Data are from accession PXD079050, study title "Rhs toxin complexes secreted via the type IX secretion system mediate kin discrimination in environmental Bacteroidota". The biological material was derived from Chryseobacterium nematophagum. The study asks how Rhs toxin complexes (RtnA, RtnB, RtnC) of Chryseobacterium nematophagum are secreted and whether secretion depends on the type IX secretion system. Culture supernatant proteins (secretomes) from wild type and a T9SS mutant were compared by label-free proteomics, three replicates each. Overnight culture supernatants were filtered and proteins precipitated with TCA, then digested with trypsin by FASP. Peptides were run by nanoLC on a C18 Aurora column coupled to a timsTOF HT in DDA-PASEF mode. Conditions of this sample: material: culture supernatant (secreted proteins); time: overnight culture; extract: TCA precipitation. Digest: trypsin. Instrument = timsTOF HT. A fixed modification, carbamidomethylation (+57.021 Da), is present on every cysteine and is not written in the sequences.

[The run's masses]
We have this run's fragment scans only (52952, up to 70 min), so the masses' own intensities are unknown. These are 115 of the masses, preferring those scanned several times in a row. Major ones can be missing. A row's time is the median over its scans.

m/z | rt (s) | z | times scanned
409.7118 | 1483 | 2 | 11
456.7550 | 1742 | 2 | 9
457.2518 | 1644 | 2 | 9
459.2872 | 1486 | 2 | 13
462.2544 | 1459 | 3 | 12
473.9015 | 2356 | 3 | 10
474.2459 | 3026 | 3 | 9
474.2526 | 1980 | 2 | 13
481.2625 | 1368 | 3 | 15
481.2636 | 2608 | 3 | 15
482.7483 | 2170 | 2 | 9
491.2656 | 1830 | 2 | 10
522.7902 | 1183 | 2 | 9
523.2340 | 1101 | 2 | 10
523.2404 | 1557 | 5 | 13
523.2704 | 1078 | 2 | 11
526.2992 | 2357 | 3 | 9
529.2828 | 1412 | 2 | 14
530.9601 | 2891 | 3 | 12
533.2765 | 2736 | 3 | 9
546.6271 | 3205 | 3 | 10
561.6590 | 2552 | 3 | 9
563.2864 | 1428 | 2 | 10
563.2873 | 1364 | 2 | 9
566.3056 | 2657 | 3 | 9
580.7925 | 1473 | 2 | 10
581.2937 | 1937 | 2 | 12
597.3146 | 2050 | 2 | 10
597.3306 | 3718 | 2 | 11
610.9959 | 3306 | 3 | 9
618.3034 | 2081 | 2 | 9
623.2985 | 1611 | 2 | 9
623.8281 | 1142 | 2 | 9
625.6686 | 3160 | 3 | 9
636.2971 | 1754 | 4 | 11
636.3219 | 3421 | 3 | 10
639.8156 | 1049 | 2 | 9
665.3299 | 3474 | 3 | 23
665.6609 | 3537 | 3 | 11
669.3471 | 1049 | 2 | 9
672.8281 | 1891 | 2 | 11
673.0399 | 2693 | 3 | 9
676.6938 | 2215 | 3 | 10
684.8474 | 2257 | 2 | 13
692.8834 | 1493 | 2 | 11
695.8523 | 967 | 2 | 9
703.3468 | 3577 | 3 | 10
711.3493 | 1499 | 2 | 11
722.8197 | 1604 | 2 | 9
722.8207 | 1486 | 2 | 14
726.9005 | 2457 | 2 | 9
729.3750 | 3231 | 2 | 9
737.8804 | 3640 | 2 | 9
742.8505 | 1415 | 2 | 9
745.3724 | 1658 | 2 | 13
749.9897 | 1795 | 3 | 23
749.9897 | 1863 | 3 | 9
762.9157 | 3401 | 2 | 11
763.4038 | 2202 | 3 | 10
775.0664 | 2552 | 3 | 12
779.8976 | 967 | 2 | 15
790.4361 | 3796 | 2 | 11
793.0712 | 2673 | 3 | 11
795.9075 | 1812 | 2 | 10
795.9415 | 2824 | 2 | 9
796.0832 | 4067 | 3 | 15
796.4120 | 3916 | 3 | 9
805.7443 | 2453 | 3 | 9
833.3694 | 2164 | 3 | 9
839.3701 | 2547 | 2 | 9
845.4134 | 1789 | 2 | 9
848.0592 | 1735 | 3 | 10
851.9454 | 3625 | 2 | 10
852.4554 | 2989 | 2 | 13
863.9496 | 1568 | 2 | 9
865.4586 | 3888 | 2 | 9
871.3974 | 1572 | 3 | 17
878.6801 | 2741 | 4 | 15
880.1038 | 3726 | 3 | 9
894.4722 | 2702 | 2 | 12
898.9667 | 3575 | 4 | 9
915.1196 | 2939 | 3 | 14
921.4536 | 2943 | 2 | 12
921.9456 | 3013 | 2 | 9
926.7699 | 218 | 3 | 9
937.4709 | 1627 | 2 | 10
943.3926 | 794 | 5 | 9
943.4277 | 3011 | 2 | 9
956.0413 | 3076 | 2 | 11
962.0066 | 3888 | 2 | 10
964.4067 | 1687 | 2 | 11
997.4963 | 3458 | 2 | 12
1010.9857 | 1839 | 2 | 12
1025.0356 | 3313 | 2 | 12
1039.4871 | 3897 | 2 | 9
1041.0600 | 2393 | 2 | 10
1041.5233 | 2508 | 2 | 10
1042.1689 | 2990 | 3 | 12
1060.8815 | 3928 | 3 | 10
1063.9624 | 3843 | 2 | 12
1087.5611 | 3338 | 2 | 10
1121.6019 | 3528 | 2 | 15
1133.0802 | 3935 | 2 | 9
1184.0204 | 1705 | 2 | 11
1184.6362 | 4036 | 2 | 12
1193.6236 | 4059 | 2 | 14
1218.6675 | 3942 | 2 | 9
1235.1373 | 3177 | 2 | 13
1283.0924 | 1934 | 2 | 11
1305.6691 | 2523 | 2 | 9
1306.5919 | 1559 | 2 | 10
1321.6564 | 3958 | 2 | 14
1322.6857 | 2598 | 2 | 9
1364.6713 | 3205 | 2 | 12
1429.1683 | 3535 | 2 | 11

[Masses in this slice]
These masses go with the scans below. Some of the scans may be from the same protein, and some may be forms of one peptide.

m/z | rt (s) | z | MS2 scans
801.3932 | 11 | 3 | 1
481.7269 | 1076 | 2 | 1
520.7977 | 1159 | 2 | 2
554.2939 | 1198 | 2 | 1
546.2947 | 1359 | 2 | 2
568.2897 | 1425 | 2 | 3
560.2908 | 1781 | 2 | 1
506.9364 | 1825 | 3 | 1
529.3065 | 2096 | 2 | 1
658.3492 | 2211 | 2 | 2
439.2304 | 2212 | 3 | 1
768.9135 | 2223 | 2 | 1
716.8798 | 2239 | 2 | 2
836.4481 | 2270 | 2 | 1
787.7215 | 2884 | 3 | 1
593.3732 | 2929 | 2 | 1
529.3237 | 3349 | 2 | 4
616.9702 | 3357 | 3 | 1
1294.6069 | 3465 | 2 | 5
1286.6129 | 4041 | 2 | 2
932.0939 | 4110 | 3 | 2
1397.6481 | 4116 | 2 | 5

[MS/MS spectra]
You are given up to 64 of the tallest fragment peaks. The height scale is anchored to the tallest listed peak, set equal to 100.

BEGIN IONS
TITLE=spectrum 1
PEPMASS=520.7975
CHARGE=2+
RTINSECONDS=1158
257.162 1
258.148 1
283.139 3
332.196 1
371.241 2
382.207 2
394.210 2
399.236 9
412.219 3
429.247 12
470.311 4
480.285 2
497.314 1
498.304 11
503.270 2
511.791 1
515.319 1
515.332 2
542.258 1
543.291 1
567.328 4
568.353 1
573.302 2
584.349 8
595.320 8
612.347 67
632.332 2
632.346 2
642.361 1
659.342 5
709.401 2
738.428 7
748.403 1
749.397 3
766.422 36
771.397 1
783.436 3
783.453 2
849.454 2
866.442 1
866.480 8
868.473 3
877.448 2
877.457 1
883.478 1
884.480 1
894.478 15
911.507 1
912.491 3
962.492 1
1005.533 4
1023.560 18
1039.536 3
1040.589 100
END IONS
Best hit: RIEVNPGQK (confidence 99%)
Peak labels:
- 1040.589: parent
- 612.347: b5
- 766.422: b7
- 894.478: b8
- 429.247: y4
- 498.304: b4
- 399.236: b3
- 584.349: a5
- 595.320: b5-NH3
- 866.480: y8-H2O
- 738.428: a7
- 470.311: a4
- 412.219: y4-NH3
- 749.397: b7-NH3
- 283.139: internal PGQ
- 382.207: b3-NH3
- 371.241: a3
- 877.448: b8-NH3
- 709.401: b6
- 257.162: y2-H2O
- 258.148: y2-NH3
- 642.361: y6
- 771.397: y7
- 332.196: y3
- 884.480: y8
- 511.791: parent-H2O++
- 543.291: y5
- 748.403: b7-H2O

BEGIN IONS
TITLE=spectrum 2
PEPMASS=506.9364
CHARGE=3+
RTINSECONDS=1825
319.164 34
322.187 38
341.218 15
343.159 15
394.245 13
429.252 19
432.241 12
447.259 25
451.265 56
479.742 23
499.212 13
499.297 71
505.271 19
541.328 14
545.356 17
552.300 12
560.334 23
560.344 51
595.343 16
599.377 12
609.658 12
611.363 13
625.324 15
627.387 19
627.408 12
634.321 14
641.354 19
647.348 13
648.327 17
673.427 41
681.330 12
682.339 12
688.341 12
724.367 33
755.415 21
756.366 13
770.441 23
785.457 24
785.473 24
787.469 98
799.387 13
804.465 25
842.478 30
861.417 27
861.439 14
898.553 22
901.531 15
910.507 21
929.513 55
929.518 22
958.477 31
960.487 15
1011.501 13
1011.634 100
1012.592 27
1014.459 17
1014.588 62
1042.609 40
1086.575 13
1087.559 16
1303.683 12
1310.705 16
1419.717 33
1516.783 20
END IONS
Best hit: VDDFLSSQKPQVR (confidence 90%)
Peak labels:
- 499.297: y4
- 1042.609: y9
- 1419.717: y12
- 842.478: y7
- 929.518: y8
- 627.387: y5
- 595.343: y10++

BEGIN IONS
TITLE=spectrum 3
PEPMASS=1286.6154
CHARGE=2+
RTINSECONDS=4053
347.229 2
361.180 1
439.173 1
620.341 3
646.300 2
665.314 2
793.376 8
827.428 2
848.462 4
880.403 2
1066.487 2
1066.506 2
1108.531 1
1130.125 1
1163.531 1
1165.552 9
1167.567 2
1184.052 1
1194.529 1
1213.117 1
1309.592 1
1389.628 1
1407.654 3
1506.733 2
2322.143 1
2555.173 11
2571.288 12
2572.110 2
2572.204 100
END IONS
Best hit: FTSSEIQSWQNVGEMIDCIVTK (confidence 90%)
Peak labels:
- 2572.204: parent
- 1165.552: y10
- 793.376: b7
- 848.462: y7
- 620.341: y5
- 1407.654: b12
- 880.403: b8
- 347.229: y3
- 1506.733: y13
- 665.314: b6
- 1066.506: y18-H2O++
- 1066.487: b9
- 1389.628: b12-H2O
- 1108.531: y9
- 1194.529: b10

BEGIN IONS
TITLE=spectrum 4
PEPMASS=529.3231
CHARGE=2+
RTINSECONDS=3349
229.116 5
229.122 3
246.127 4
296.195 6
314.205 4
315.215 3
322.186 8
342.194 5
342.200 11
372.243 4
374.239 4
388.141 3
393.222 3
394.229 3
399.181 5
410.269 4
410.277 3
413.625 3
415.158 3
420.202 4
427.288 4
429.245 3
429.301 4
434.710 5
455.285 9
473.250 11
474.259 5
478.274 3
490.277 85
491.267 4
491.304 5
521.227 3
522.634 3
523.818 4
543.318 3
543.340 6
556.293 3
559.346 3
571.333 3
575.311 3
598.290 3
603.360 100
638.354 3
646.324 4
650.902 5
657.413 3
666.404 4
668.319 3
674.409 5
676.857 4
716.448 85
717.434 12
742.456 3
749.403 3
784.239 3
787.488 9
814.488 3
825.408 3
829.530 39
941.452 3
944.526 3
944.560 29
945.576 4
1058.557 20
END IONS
Best hit: LDIIIPAFR (confidence 99%)
Peak labels:
- 603.360: y5
- 716.448: y6
- 490.277: y4
- 829.530: y7
- 944.560: y8
- 342.200: b3
- 473.250: y4-NH3
- 455.285: b4
- 322.186: y2
- 229.116: b2
- 314.205: a3
- 427.288: a4
- 393.222: y3
- 429.245: internal IPAF

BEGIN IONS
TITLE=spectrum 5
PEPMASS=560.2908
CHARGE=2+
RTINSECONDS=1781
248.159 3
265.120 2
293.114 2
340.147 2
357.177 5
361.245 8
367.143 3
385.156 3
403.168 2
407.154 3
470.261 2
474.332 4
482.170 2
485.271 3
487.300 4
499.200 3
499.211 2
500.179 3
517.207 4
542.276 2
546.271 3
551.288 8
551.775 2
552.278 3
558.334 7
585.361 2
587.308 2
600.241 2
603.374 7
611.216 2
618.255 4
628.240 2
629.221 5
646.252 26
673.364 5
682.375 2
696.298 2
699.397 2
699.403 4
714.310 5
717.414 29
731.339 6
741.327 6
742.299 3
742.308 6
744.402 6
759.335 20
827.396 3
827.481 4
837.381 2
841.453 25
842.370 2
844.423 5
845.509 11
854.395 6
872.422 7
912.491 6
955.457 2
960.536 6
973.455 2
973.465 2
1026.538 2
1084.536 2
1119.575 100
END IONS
Best hit: [+27.9949]-MDKNEILTK (confidence 90%)
Peak labels:
- 1119.575: parent
- 717.414: y6
- 646.252: b5
- 759.335: b6
- 845.509: y7
- 551.288: parent-H2O++
- 361.245: y3
- 603.374: y5
- 872.422: b7
- 960.536: y8
- 742.308: b6-NH3
- 731.339: a6
- 741.327: b6-H2O
- 629.221: b5-NH3
- 357.177: internal NEI
- 844.423: a7
- 699.403: y6-H2O
- 474.332: y4
- 517.207: b4
- 618.255: a5
- 248.159: y2
- 385.156: b3-H2O
- 485.271: internal KNEI
- 500.179: b4-NH3
- 499.200: b4-H2O
- 470.261: internal NEIL
- 955.457: b8-H2O
- 628.240: b5-H2O
- 973.465: b8
- 585.361: y5-H2O
- 551.775: parent-NH3++
- 403.168: b3

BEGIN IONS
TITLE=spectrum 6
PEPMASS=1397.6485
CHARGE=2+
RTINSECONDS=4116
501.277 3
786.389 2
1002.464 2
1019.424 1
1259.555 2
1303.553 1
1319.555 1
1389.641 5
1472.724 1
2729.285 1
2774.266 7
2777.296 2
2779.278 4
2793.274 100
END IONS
Best hit: GLTGGFGSHSVCGGFRAGSCGRSFGYR (confidence 60%); or something unlisted (confidence 40%)
Peak labels:
- 1002.464: y8

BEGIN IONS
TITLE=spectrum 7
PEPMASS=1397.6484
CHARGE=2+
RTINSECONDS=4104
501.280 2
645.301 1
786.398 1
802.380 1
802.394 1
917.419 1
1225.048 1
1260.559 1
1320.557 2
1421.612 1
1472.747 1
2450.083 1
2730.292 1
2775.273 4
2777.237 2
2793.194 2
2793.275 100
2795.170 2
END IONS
Best hit: GLTGGFGSHSVCGGFRAGSCGRSFGYR (confidence 60%); or something unlisted (confidence 40%)
Peak labels:
- 1421.612: b15
- 1225.048: y23-NH3++

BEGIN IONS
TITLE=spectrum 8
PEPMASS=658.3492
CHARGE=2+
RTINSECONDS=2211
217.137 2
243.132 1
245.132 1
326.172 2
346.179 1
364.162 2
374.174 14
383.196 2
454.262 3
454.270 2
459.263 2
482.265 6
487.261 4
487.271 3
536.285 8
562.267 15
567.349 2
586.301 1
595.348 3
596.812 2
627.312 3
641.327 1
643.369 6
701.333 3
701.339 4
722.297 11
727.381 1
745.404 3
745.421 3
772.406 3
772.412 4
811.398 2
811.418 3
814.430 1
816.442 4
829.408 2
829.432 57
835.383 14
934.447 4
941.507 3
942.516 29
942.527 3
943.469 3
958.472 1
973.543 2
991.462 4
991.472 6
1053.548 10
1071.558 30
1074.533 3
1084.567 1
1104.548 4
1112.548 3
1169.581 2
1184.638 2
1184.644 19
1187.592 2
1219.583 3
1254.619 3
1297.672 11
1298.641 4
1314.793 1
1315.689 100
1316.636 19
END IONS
Best hit: MLEIGERPWGK (confidence 99%)
Peak labels:
- 1315.689: parent
- 829.432: b7
- 1071.558: y9
- 942.516: y8
- 1184.644: y10
- 374.174: b3
- 1053.548: y9-H2O
- 536.285: y9++
- 643.369: y5
- 772.412: y6
- 487.261: b4
- 1112.548: b9
- 811.418: b7-H2O
- 459.263: a4
- 217.137: a2
- 1169.581: b10
- 245.132: b2
- 346.179: a3
- 1084.567: a9

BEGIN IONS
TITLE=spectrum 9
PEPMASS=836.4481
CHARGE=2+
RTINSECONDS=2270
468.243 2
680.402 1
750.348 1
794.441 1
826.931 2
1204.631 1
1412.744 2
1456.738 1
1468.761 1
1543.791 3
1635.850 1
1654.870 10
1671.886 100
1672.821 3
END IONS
Best hit: KMDFLDKNIVTYGK (confidence 90%)
Peak labels:
- 1671.886: parent
- 1543.791: y13
- 468.243: y4
- 1412.744: y12
- 750.348: b6
- 1468.761: b12
- 1204.631: b10
- 794.441: y7
- 680.402: y6

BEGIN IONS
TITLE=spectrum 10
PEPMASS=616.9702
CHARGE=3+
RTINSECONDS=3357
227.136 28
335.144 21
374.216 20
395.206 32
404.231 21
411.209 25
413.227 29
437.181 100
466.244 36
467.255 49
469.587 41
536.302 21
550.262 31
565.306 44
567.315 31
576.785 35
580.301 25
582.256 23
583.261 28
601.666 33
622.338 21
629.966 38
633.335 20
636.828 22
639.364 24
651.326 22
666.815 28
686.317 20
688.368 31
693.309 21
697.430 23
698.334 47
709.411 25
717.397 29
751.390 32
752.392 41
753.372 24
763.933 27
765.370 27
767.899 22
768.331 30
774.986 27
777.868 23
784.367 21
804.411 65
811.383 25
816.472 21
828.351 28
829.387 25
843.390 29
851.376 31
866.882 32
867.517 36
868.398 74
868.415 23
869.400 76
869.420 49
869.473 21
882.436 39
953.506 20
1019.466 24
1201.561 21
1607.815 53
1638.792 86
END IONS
Best hit: TNHIVWMVGNFLDM[+15.9949]R (confidence 99%)
Peak labels:
- 437.181: y3
- 869.400: y7 iso1
- 868.398: y7
- 698.334: b12-NH3++
- 565.306: b5
- 882.436: b7
- 466.244: b4
- 576.785: b10++
- 751.390: b6
- 550.262: y4
- 851.376: y7-NH3
- 829.387: b14-NH3++
- 811.383: y6
- 335.144: b3-H2O
- 536.302: internal HIVW
- 633.335: y5-CH4SO

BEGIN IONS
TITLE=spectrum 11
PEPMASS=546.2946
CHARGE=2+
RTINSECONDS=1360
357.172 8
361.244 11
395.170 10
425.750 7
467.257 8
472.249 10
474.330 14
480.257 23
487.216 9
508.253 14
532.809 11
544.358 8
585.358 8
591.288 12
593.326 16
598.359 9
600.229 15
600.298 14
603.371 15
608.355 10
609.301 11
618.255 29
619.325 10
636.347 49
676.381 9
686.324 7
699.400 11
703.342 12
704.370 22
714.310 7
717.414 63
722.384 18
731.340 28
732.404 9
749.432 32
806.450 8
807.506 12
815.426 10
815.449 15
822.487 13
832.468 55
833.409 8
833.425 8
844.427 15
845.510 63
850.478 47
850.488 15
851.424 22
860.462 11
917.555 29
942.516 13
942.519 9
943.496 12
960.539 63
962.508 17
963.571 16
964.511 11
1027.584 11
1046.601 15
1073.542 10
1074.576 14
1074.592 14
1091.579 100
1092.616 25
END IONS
Against scan 5, this peptide measures about 27.99 Da lighter. The peaks in common include that scan's y3, y4, y5, y6, y7 and y8. Moved by the same mass: that scan's b5 to 618.255, b6 to 731.340, b7 to 844.427.
Best hit: MDKNEILTK (confidence 99%)
Peak labels:
- 1091.579: parent
- 960.539: y8
- 717.414: y6
- 845.510: y7
- 618.255: b5
- 731.340: b6
- 844.427: b7
- 603.371: y5
- 474.330: y4
- 703.342: a6
- 361.244: y3
- 699.400: y6-H2O
- 942.519: y8-H2O
- 487.216: internal DKNE
- 357.172: b6-H2O++
- 585.358: y5-H2O
- 714.310: b6-NH3

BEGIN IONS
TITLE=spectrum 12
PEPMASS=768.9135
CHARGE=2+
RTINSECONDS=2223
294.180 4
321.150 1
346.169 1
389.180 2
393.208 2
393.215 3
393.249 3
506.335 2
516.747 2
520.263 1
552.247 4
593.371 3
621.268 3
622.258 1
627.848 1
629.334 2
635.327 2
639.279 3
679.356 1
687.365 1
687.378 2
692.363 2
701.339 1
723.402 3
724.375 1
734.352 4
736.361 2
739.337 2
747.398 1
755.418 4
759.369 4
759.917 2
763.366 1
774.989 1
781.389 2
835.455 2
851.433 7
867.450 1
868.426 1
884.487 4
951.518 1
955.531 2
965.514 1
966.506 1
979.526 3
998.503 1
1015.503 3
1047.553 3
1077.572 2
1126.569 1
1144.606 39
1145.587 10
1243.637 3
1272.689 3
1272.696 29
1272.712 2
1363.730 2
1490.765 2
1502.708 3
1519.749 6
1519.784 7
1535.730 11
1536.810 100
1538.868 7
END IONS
Best hit: YTKPYQYSIVFK (confidence 99%)
Peak labels:
- 1536.810: parent
- 1144.606: y9
- 1272.696: y10
- 884.487: y7
- 552.247: internal PYQY
- 294.180: y2
- 1243.637: b10
- 639.279: internal PYQYS
- 393.249: y3
- 1047.553: y8
- 593.371: y5
- 393.215: b3
- 687.378: y11++
- 635.327: b5-H2O
- 506.335: y4
- 389.180: internal PYQ
- 781.389: b6
- 627.848: y10-H2O++
- 867.450: y7-NH3
- 1126.569: b9-H2O

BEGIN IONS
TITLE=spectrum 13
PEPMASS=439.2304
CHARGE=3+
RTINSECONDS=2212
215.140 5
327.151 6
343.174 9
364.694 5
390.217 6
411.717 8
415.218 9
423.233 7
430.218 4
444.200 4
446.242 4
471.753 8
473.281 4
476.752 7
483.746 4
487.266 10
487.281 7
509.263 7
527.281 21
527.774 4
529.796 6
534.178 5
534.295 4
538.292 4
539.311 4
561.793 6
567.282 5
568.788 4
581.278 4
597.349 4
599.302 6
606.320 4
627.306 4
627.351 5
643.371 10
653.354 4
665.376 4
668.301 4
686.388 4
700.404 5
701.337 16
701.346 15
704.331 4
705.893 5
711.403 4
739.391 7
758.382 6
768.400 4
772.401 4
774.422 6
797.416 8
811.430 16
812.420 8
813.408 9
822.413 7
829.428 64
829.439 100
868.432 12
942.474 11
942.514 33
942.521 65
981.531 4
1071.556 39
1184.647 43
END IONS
Same neutral mass as scan 8, at another charge and at about the same time. Shared peaks include that scan's b4, b7, y5, y6, y8, y9 and y10.
Best hit: MLEIGERPWGK (confidence 99%)
Peak labels:
- 829.428: b7
- 1184.647: y10
- 1071.556: y9
- 942.514: y8
- 527.281: y9-H2O++
- 811.430: y7-H2O
- 487.266: b4
- 643.371: y5
- 415.218: b7++
- 343.174: internal GER
- 812.420: y7-NH3
- 471.753: y8++
- 390.217: y3
- 772.401: y6
- 527.774: y9-NH3++

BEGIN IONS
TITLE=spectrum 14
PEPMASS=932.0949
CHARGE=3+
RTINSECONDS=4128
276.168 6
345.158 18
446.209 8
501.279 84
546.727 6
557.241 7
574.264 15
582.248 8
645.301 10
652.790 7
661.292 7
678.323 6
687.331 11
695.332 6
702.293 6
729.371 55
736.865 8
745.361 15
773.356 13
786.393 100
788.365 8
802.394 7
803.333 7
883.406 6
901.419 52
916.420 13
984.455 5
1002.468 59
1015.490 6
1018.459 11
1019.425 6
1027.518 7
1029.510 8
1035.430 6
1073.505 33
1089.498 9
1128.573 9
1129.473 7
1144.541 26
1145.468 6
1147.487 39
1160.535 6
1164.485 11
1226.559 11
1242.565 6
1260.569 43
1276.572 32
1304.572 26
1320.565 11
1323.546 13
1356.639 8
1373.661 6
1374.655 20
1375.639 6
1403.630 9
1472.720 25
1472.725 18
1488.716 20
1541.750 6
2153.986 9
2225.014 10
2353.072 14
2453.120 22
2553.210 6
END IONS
Best hit: GLTGGFGSHSVCGGFRAGSCGRSFGYR (confidence 60%); or something unlisted (confidence 40%)
Peak labels:
- 1002.468: y8
- 901.419: b10
- 687.331: y12++
- 1089.498: y9
- 1403.630: b15-H2O
- 1356.639: y12-NH3
- 1129.473: y10-NH3
- 1373.661: y12
- 678.323: y12-H2O++
- 883.406: b10-H2O
- 1160.535: b12
- 984.455: y8-H2O

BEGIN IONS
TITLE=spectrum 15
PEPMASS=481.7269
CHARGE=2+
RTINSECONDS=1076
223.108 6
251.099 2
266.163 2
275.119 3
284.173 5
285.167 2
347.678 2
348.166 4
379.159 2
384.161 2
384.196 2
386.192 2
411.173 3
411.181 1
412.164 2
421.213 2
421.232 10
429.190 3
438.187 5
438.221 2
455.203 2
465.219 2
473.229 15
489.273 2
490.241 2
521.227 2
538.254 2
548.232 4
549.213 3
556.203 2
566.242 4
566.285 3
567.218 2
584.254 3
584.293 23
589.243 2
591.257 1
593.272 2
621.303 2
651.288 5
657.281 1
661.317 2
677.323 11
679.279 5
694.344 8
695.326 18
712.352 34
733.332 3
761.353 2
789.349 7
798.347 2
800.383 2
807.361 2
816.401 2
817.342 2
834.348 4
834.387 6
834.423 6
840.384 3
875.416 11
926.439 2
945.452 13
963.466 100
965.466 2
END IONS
Best hit: SYQYHHK (confidence 99%)
Peak labels:
- 712.352: y5
- 584.293: y4
- 695.326: y5-NH3
- 875.416: y6
- 421.232: y3
- 223.108: a2
- 438.187: internal YHH
- 651.288: a5
- 284.173: y2
- 679.279: b5
- 348.166: y5-NH3++
- 566.242: internal QYHH
- 429.190: internal QYH
- 566.285: y4-H2O
- 266.163: y2-H2O
- 379.159: b3
- 798.347: b6-H2O
- 251.099: b2

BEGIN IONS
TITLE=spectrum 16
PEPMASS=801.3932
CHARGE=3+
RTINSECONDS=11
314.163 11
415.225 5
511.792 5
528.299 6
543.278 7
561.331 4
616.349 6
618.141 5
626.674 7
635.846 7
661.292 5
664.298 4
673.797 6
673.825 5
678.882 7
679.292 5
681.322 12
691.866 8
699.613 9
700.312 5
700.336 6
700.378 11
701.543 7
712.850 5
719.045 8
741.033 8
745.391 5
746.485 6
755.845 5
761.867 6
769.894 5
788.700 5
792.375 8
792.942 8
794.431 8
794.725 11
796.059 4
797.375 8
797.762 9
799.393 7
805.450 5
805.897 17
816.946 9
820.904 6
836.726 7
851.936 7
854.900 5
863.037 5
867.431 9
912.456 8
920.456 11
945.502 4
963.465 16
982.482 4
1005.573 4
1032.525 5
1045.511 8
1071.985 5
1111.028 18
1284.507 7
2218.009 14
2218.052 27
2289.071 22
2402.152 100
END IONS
Best hit: LAEYSDIVLDTHVDIEACPNK (confidence 90%)
Peak labels:
- 2402.152: parent
- 2218.052: y19
- 2289.071: y20
- 805.897: y14++
- 963.465: y17++
- 792.375: b7
- 797.375: y14-NH3++
- 1045.511: y9
- 700.312: y6-H2O
- 661.292: b6-H2O
- 679.292: b6

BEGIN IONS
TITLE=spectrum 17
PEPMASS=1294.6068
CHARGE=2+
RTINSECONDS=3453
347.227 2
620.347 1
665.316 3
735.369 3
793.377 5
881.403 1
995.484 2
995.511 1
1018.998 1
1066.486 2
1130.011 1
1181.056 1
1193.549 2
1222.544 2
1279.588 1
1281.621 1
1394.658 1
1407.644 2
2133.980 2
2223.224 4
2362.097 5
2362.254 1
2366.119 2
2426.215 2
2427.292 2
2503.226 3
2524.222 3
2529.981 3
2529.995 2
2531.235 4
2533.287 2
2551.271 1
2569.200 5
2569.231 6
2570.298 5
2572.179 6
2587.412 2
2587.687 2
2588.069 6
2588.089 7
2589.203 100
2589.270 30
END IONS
Compared with scan 3, this peptide measures about 15.98 Da heavier. Shared peaks include scan 3's b6, b7, b9, b12, y3 and y5.
Best hit: FTSSEIQSWQNVGEM[+15.9949]IDCIVTK (confidence 90%)
Peak labels:
- 793.377: b7
- 735.369: y6
- 665.316: b6
- 1066.486: b9
- 347.227: y3
- 995.484: y8
- 1407.644: b12
- 620.347: y5
- 1018.998: y17++
- 1394.658: y12

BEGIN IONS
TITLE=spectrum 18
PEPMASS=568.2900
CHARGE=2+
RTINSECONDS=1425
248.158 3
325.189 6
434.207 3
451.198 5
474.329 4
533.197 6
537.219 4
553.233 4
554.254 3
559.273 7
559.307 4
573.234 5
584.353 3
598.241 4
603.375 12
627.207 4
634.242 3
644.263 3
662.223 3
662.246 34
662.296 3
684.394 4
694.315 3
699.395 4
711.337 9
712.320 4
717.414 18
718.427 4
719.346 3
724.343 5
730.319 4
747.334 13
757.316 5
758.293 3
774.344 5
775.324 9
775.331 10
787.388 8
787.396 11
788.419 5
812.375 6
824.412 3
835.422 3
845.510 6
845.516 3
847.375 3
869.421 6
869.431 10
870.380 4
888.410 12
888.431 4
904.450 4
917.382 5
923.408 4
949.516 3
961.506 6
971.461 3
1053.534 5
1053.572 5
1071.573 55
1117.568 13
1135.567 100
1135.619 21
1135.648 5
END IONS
Relative to scan 5, the neutral mass is about 16.00 Da heavier. Recurring here: that scan's y2, y4, y5, y6 and y7. Shifted by that mass: scan 5's b4 to 533.197, b5 to 662.246, b6 to 775.331, b7 to 888.410.
Best hit: [+27.9949]-M[+15.9949]DKNEILTK (confidence 85%); or something unlisted (confidence 15%)
Peak labels:
- 1135.567: parent
- 662.246: b5
- 717.414: y6
- 747.334: a6
- 888.410: b7
- 603.375: y5
- 775.331: b6
- 533.197: b4
- 845.510: y7
- 757.316: b6-H2O
- 474.329: y4
- 824.412: b7-CH4SO
- 971.461: b8-H2O
- 248.158: y2

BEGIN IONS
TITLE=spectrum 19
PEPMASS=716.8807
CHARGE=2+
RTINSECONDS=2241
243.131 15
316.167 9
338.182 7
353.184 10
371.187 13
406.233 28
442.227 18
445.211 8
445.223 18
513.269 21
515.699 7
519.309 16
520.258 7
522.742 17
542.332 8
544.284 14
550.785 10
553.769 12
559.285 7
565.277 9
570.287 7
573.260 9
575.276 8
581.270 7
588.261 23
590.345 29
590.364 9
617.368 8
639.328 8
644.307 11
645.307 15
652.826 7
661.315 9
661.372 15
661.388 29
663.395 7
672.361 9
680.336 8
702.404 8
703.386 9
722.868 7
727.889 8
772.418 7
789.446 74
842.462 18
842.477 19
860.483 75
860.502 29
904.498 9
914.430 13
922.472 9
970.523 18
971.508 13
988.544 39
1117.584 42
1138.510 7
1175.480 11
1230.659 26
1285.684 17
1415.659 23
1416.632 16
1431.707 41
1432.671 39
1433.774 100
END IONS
Best hit: MALEQAQAALSTAK (confidence 99%)
Peak labels:
- 860.483: y9
- 789.446: y8
- 1117.584: y11
- 988.544: y10
- 590.345: y6
- 661.388: y7
- 406.233: y4
- 1230.659: y12
- 842.477: y9-H2O
- 970.523: y10-H2O
- 442.227: internal ALEQ
- 519.309: y5
- 971.508: y10-NH3
- 914.430: b9
- 644.307: b6
- 550.785: y11-NH3++
- 573.260: b5
- 316.167: b3
- 445.211: b4
- 559.285: y11++
- 772.418: y8-NH3

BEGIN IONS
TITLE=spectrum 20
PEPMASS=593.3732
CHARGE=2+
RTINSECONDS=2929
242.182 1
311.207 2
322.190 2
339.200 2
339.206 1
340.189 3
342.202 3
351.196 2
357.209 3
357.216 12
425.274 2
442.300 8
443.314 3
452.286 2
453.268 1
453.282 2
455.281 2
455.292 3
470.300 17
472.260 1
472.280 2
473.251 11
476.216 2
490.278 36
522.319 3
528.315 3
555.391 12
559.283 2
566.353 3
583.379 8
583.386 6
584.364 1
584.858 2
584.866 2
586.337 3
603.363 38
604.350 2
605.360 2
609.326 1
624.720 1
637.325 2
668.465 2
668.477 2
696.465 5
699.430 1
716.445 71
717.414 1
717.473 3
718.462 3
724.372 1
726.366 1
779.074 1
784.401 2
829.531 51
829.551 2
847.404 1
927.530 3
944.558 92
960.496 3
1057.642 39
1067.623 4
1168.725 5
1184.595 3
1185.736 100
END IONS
Compared with scan 4, the neutral mass is about 128.10 Da heavier. Shared peaks include that scan's y2, y4, y5, y6, y7 and y8. Moved by the same mass: that scan's b2 to 357.216 (b3 here), b3 to 470.300 (b4 here), b4 to 583.379 (b5 here).
Best hit: KLDIIIPAFR (confidence 99%)
Peak labels:
- 1185.736: parent
- 944.558: y8
- 716.445: y6
- 829.531: y7
- 1057.642: y9
- 603.363: y5
- 490.278: y4
- 470.300: b4
- 555.391: a5
- 357.216: b3
- 473.251: y4-NH3
- 442.300: a4
- 583.379: b5
- 696.465: b6
- 927.530: y8-NH3
- 340.189: b3-NH3
- 342.202: internal LDI
- 566.353: b5-NH3
- 586.337: y5-NH3
- 452.286: b4-H2O
- 584.858: parent-NH3++
- 668.477: a6
- 339.200: b3-H2O
- 322.190: y2
- 453.268: b4-NH3
- 584.364: parent-H2O++
- 699.430: y6-NH3
- 242.182: b2

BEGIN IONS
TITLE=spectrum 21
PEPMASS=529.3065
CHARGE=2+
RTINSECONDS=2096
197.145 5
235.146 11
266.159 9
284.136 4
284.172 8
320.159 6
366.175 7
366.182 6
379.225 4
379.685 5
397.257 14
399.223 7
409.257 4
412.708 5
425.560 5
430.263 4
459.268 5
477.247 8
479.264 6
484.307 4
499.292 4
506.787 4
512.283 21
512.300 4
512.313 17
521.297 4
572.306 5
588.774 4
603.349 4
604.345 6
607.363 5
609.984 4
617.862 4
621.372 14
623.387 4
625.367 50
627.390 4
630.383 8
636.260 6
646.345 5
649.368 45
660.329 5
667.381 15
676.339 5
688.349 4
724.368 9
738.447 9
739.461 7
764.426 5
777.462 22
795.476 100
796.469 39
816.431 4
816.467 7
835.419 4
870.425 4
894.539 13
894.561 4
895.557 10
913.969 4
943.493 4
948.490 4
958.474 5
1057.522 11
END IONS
Best hit: YVGIIDLHK (confidence 99%)
Peak labels:
- 795.476: y7
- 625.367: y5
- 777.462: y7-H2O
- 512.283: y4
- 397.257: y3
- 894.539: y8
- 235.146: a2
- 738.447: y6
- 266.159: y2-H2O
- 284.172: y2
- 399.223: internal GIID
- 366.175: internal DLH
- 479.264: internal IDLH
- 320.159: b3
- 607.363: y5-H2O

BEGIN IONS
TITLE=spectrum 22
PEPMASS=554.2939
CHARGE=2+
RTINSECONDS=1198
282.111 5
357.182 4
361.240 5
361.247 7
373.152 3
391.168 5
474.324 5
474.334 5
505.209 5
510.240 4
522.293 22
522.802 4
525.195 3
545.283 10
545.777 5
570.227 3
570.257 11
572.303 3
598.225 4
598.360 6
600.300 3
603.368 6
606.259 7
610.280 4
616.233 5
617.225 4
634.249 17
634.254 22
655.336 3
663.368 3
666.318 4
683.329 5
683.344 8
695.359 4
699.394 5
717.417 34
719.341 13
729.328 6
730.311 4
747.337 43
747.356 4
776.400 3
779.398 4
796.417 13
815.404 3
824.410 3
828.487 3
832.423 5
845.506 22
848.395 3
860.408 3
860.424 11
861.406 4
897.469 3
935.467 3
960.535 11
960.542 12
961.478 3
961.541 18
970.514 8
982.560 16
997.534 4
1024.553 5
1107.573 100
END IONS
Against scan 11, the neutral mass is about 16.00 Da heavier. The peaks in common include scan 11's y3, y4, y5, y6, y7 and y8. Moved by the same mass: scan 11's b5 to 634.249, b6 to 747.337, b7 to 860.424.
Best hit: M[+15.9949]DKNEILTK (confidence 99%)
Peak labels:
- 1107.573: parent
- 747.337: b6
- 717.417: y6
- 522.293: parent-CH4SO++
- 845.506: y7
- 634.249: b5
- 796.417: b7-CH4SO
- 719.341: a6
- 960.535: y8
- 860.424: b7
- 570.257: b5-CH4SO
- 545.283: parent-H2O++
- 606.259: a5
- 361.247: y3
- 729.328: b6-H2O
- 603.368: y5
- 505.209: b4
- 832.423: a7
- 699.394: y6-H2O
- 391.168: b3
- 545.777: parent-NH3++
- 474.324: y4
- 616.233: b5-H2O
- 617.225: b5-NH3
- 730.311: b6-NH3
- 897.469: b8-CH4SO
- 373.152: b3-H2O
- 828.487: y7-NH3
- 961.478: b8

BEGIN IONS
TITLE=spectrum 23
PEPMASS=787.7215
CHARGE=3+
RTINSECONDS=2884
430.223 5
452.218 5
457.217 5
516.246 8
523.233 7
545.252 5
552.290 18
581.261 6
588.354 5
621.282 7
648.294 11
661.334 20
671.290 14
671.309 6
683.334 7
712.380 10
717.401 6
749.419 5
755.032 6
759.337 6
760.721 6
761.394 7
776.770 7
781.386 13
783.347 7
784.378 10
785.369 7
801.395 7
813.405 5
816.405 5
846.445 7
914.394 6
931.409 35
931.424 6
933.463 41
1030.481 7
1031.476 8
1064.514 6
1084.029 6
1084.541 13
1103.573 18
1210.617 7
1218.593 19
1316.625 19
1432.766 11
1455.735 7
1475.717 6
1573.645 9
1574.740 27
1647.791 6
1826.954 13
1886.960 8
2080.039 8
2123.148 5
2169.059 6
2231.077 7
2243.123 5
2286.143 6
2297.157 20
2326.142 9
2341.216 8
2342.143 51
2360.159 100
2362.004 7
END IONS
Best hit: GHSQNFLM[+15.9949]VLDGISEEDAVKR (confidence 99%)
Peak labels:
- 933.463: y8
- 931.409: b8
- 1218.593: y11
- 552.290: y10++
- 1103.573: y10
- 671.290: b6
- 784.378: b7
- 1031.476: b9 iso1
- 2080.039: y18
- 1030.481: b9
- 846.445: y7
- 621.282: b11-NH3++
- 2286.143: y20-H2O
- 1084.029: y19++
- 717.401: y6
- 914.394: b8-NH3
- 2169.059: b20-H2O
- 588.354: y5

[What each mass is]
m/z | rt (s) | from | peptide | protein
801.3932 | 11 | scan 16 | LAEYSDIVLDTHVDIEACPNK | KpsF/GutQ family sugar-phosphate isomerase (A0A3M7L8M8)
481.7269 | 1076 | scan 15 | SYQYHHK | Cupin domain-containing protein (A0A3M7L9N0)
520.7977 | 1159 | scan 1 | RIEVNPGQK | Cupin domain-containing protein (A0A3M7L9N0)
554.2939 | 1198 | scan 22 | M[+15.9949]DKNEILTK | Acyl carrier protein (A0A3M7LHG2)
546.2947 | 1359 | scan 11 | MDKNEILTK | Acyl carrier protein (A0A3M7LHG2)
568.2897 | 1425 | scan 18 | [+27.9949]-M[+15.9949]DKNEILTK | Acyl carrier protein (A0A3M7LHG2)
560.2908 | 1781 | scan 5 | [+27.9949]-MDKNEILTK | Acyl carrier protein (A0A3M7LHG2)
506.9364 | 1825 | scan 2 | VDDFLSSQKPQVR | KpsF/GutQ family sugar-phosphate isomerase (A0A3M7L8M8)
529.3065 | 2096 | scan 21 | YVGIIDLHK | KpsF/GutQ family sugar-phosphate isomerase (A0A3M7L8M8)
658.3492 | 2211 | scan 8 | MLEIGERPWGK | Cupin domain-containing protein (A0A3M7L9N0)
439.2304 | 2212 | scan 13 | MLEIGERPWGK | Cupin domain-containing protein (A0A3M7L9N0)
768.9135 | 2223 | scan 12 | YTKPYQYSIVFK | Outer membrane lipoprotein carrier protein LolA (A0A3M7TGE2)
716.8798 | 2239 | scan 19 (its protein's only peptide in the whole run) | MALEQAQAALSTAK | HlyD family secretion protein (A0A3M7TEA2) (rests on one peptide)
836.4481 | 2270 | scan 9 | KMDFLDKNIVTYGK | Outer membrane lipoprotein carrier protein LolA (A0A3M7TGE2)
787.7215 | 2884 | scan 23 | GHSQNFLM[+15.9949]VLDGISEEDAVKR | DinB family protein (A0A3M7L6W8)
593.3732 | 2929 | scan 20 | KLDIIIPAFR | DinB family protein (A0A3M7L6W8)
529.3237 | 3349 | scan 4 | LDIIIPAFR | DinB family protein (A0A3M7L6W8)
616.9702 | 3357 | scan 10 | TNHIVWMVGNFLDM[+15.9949]R | DinB family protein (A0A3M7L6W8)
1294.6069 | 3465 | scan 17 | FTSSEIQSWQNVGEM[+15.9949]IDCIVTK | Acyl carrier protein (A0A3M7LHG2)
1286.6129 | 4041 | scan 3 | FTSSEIQSWQNVGEMIDCIVTK | Acyl carrier protein (A0A3M7LHG2)
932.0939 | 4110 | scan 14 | GLTGGFGSHSVCGGFRAGSCGRSFGYR (uncertain) | -
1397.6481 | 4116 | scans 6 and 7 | GLTGGFGSHSVCGGFRAGSCGRSFGYR (uncertain) | -

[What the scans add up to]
- Scans 1, 8, 13 and 15: 3 peptides of Cupin domain-containing protein (D1632_17880, A0A3M7L9N0). These scans cover residues 1-11, 25-33 and 35-41 of its 114 residues.
- Scans 2, 16 and 21: 3 peptides of KpsF/GutQ family sugar-phosphate isomerase (D1632_12165, A0A3M7L8M8). These scans cover residues 131-151, 200-212 and 304-312 of its 319 residues.
- Scans 3, 5, 11, 17, 18 and 22: 2 peptides of Acyl carrier protein (D1632_03450, A0A3M7LHG2). These scans cover residues 1-9 and 57-78 of its 80 residues.
- Scans 4, 10, 20 and 23: 4 peptides of DinB family protein (D1632_12825, A0A3M7L6W8). These scans cover residues 8-38 and 43-57 of its 174 residues.
- Scans 9 and 12: 2 peptides of Outer membrane lipoprotein carrier protein LolA (D1631_04650, A0A3M7TGE2). These scans cover residues 55-68 and 81-92 of its 208 residues.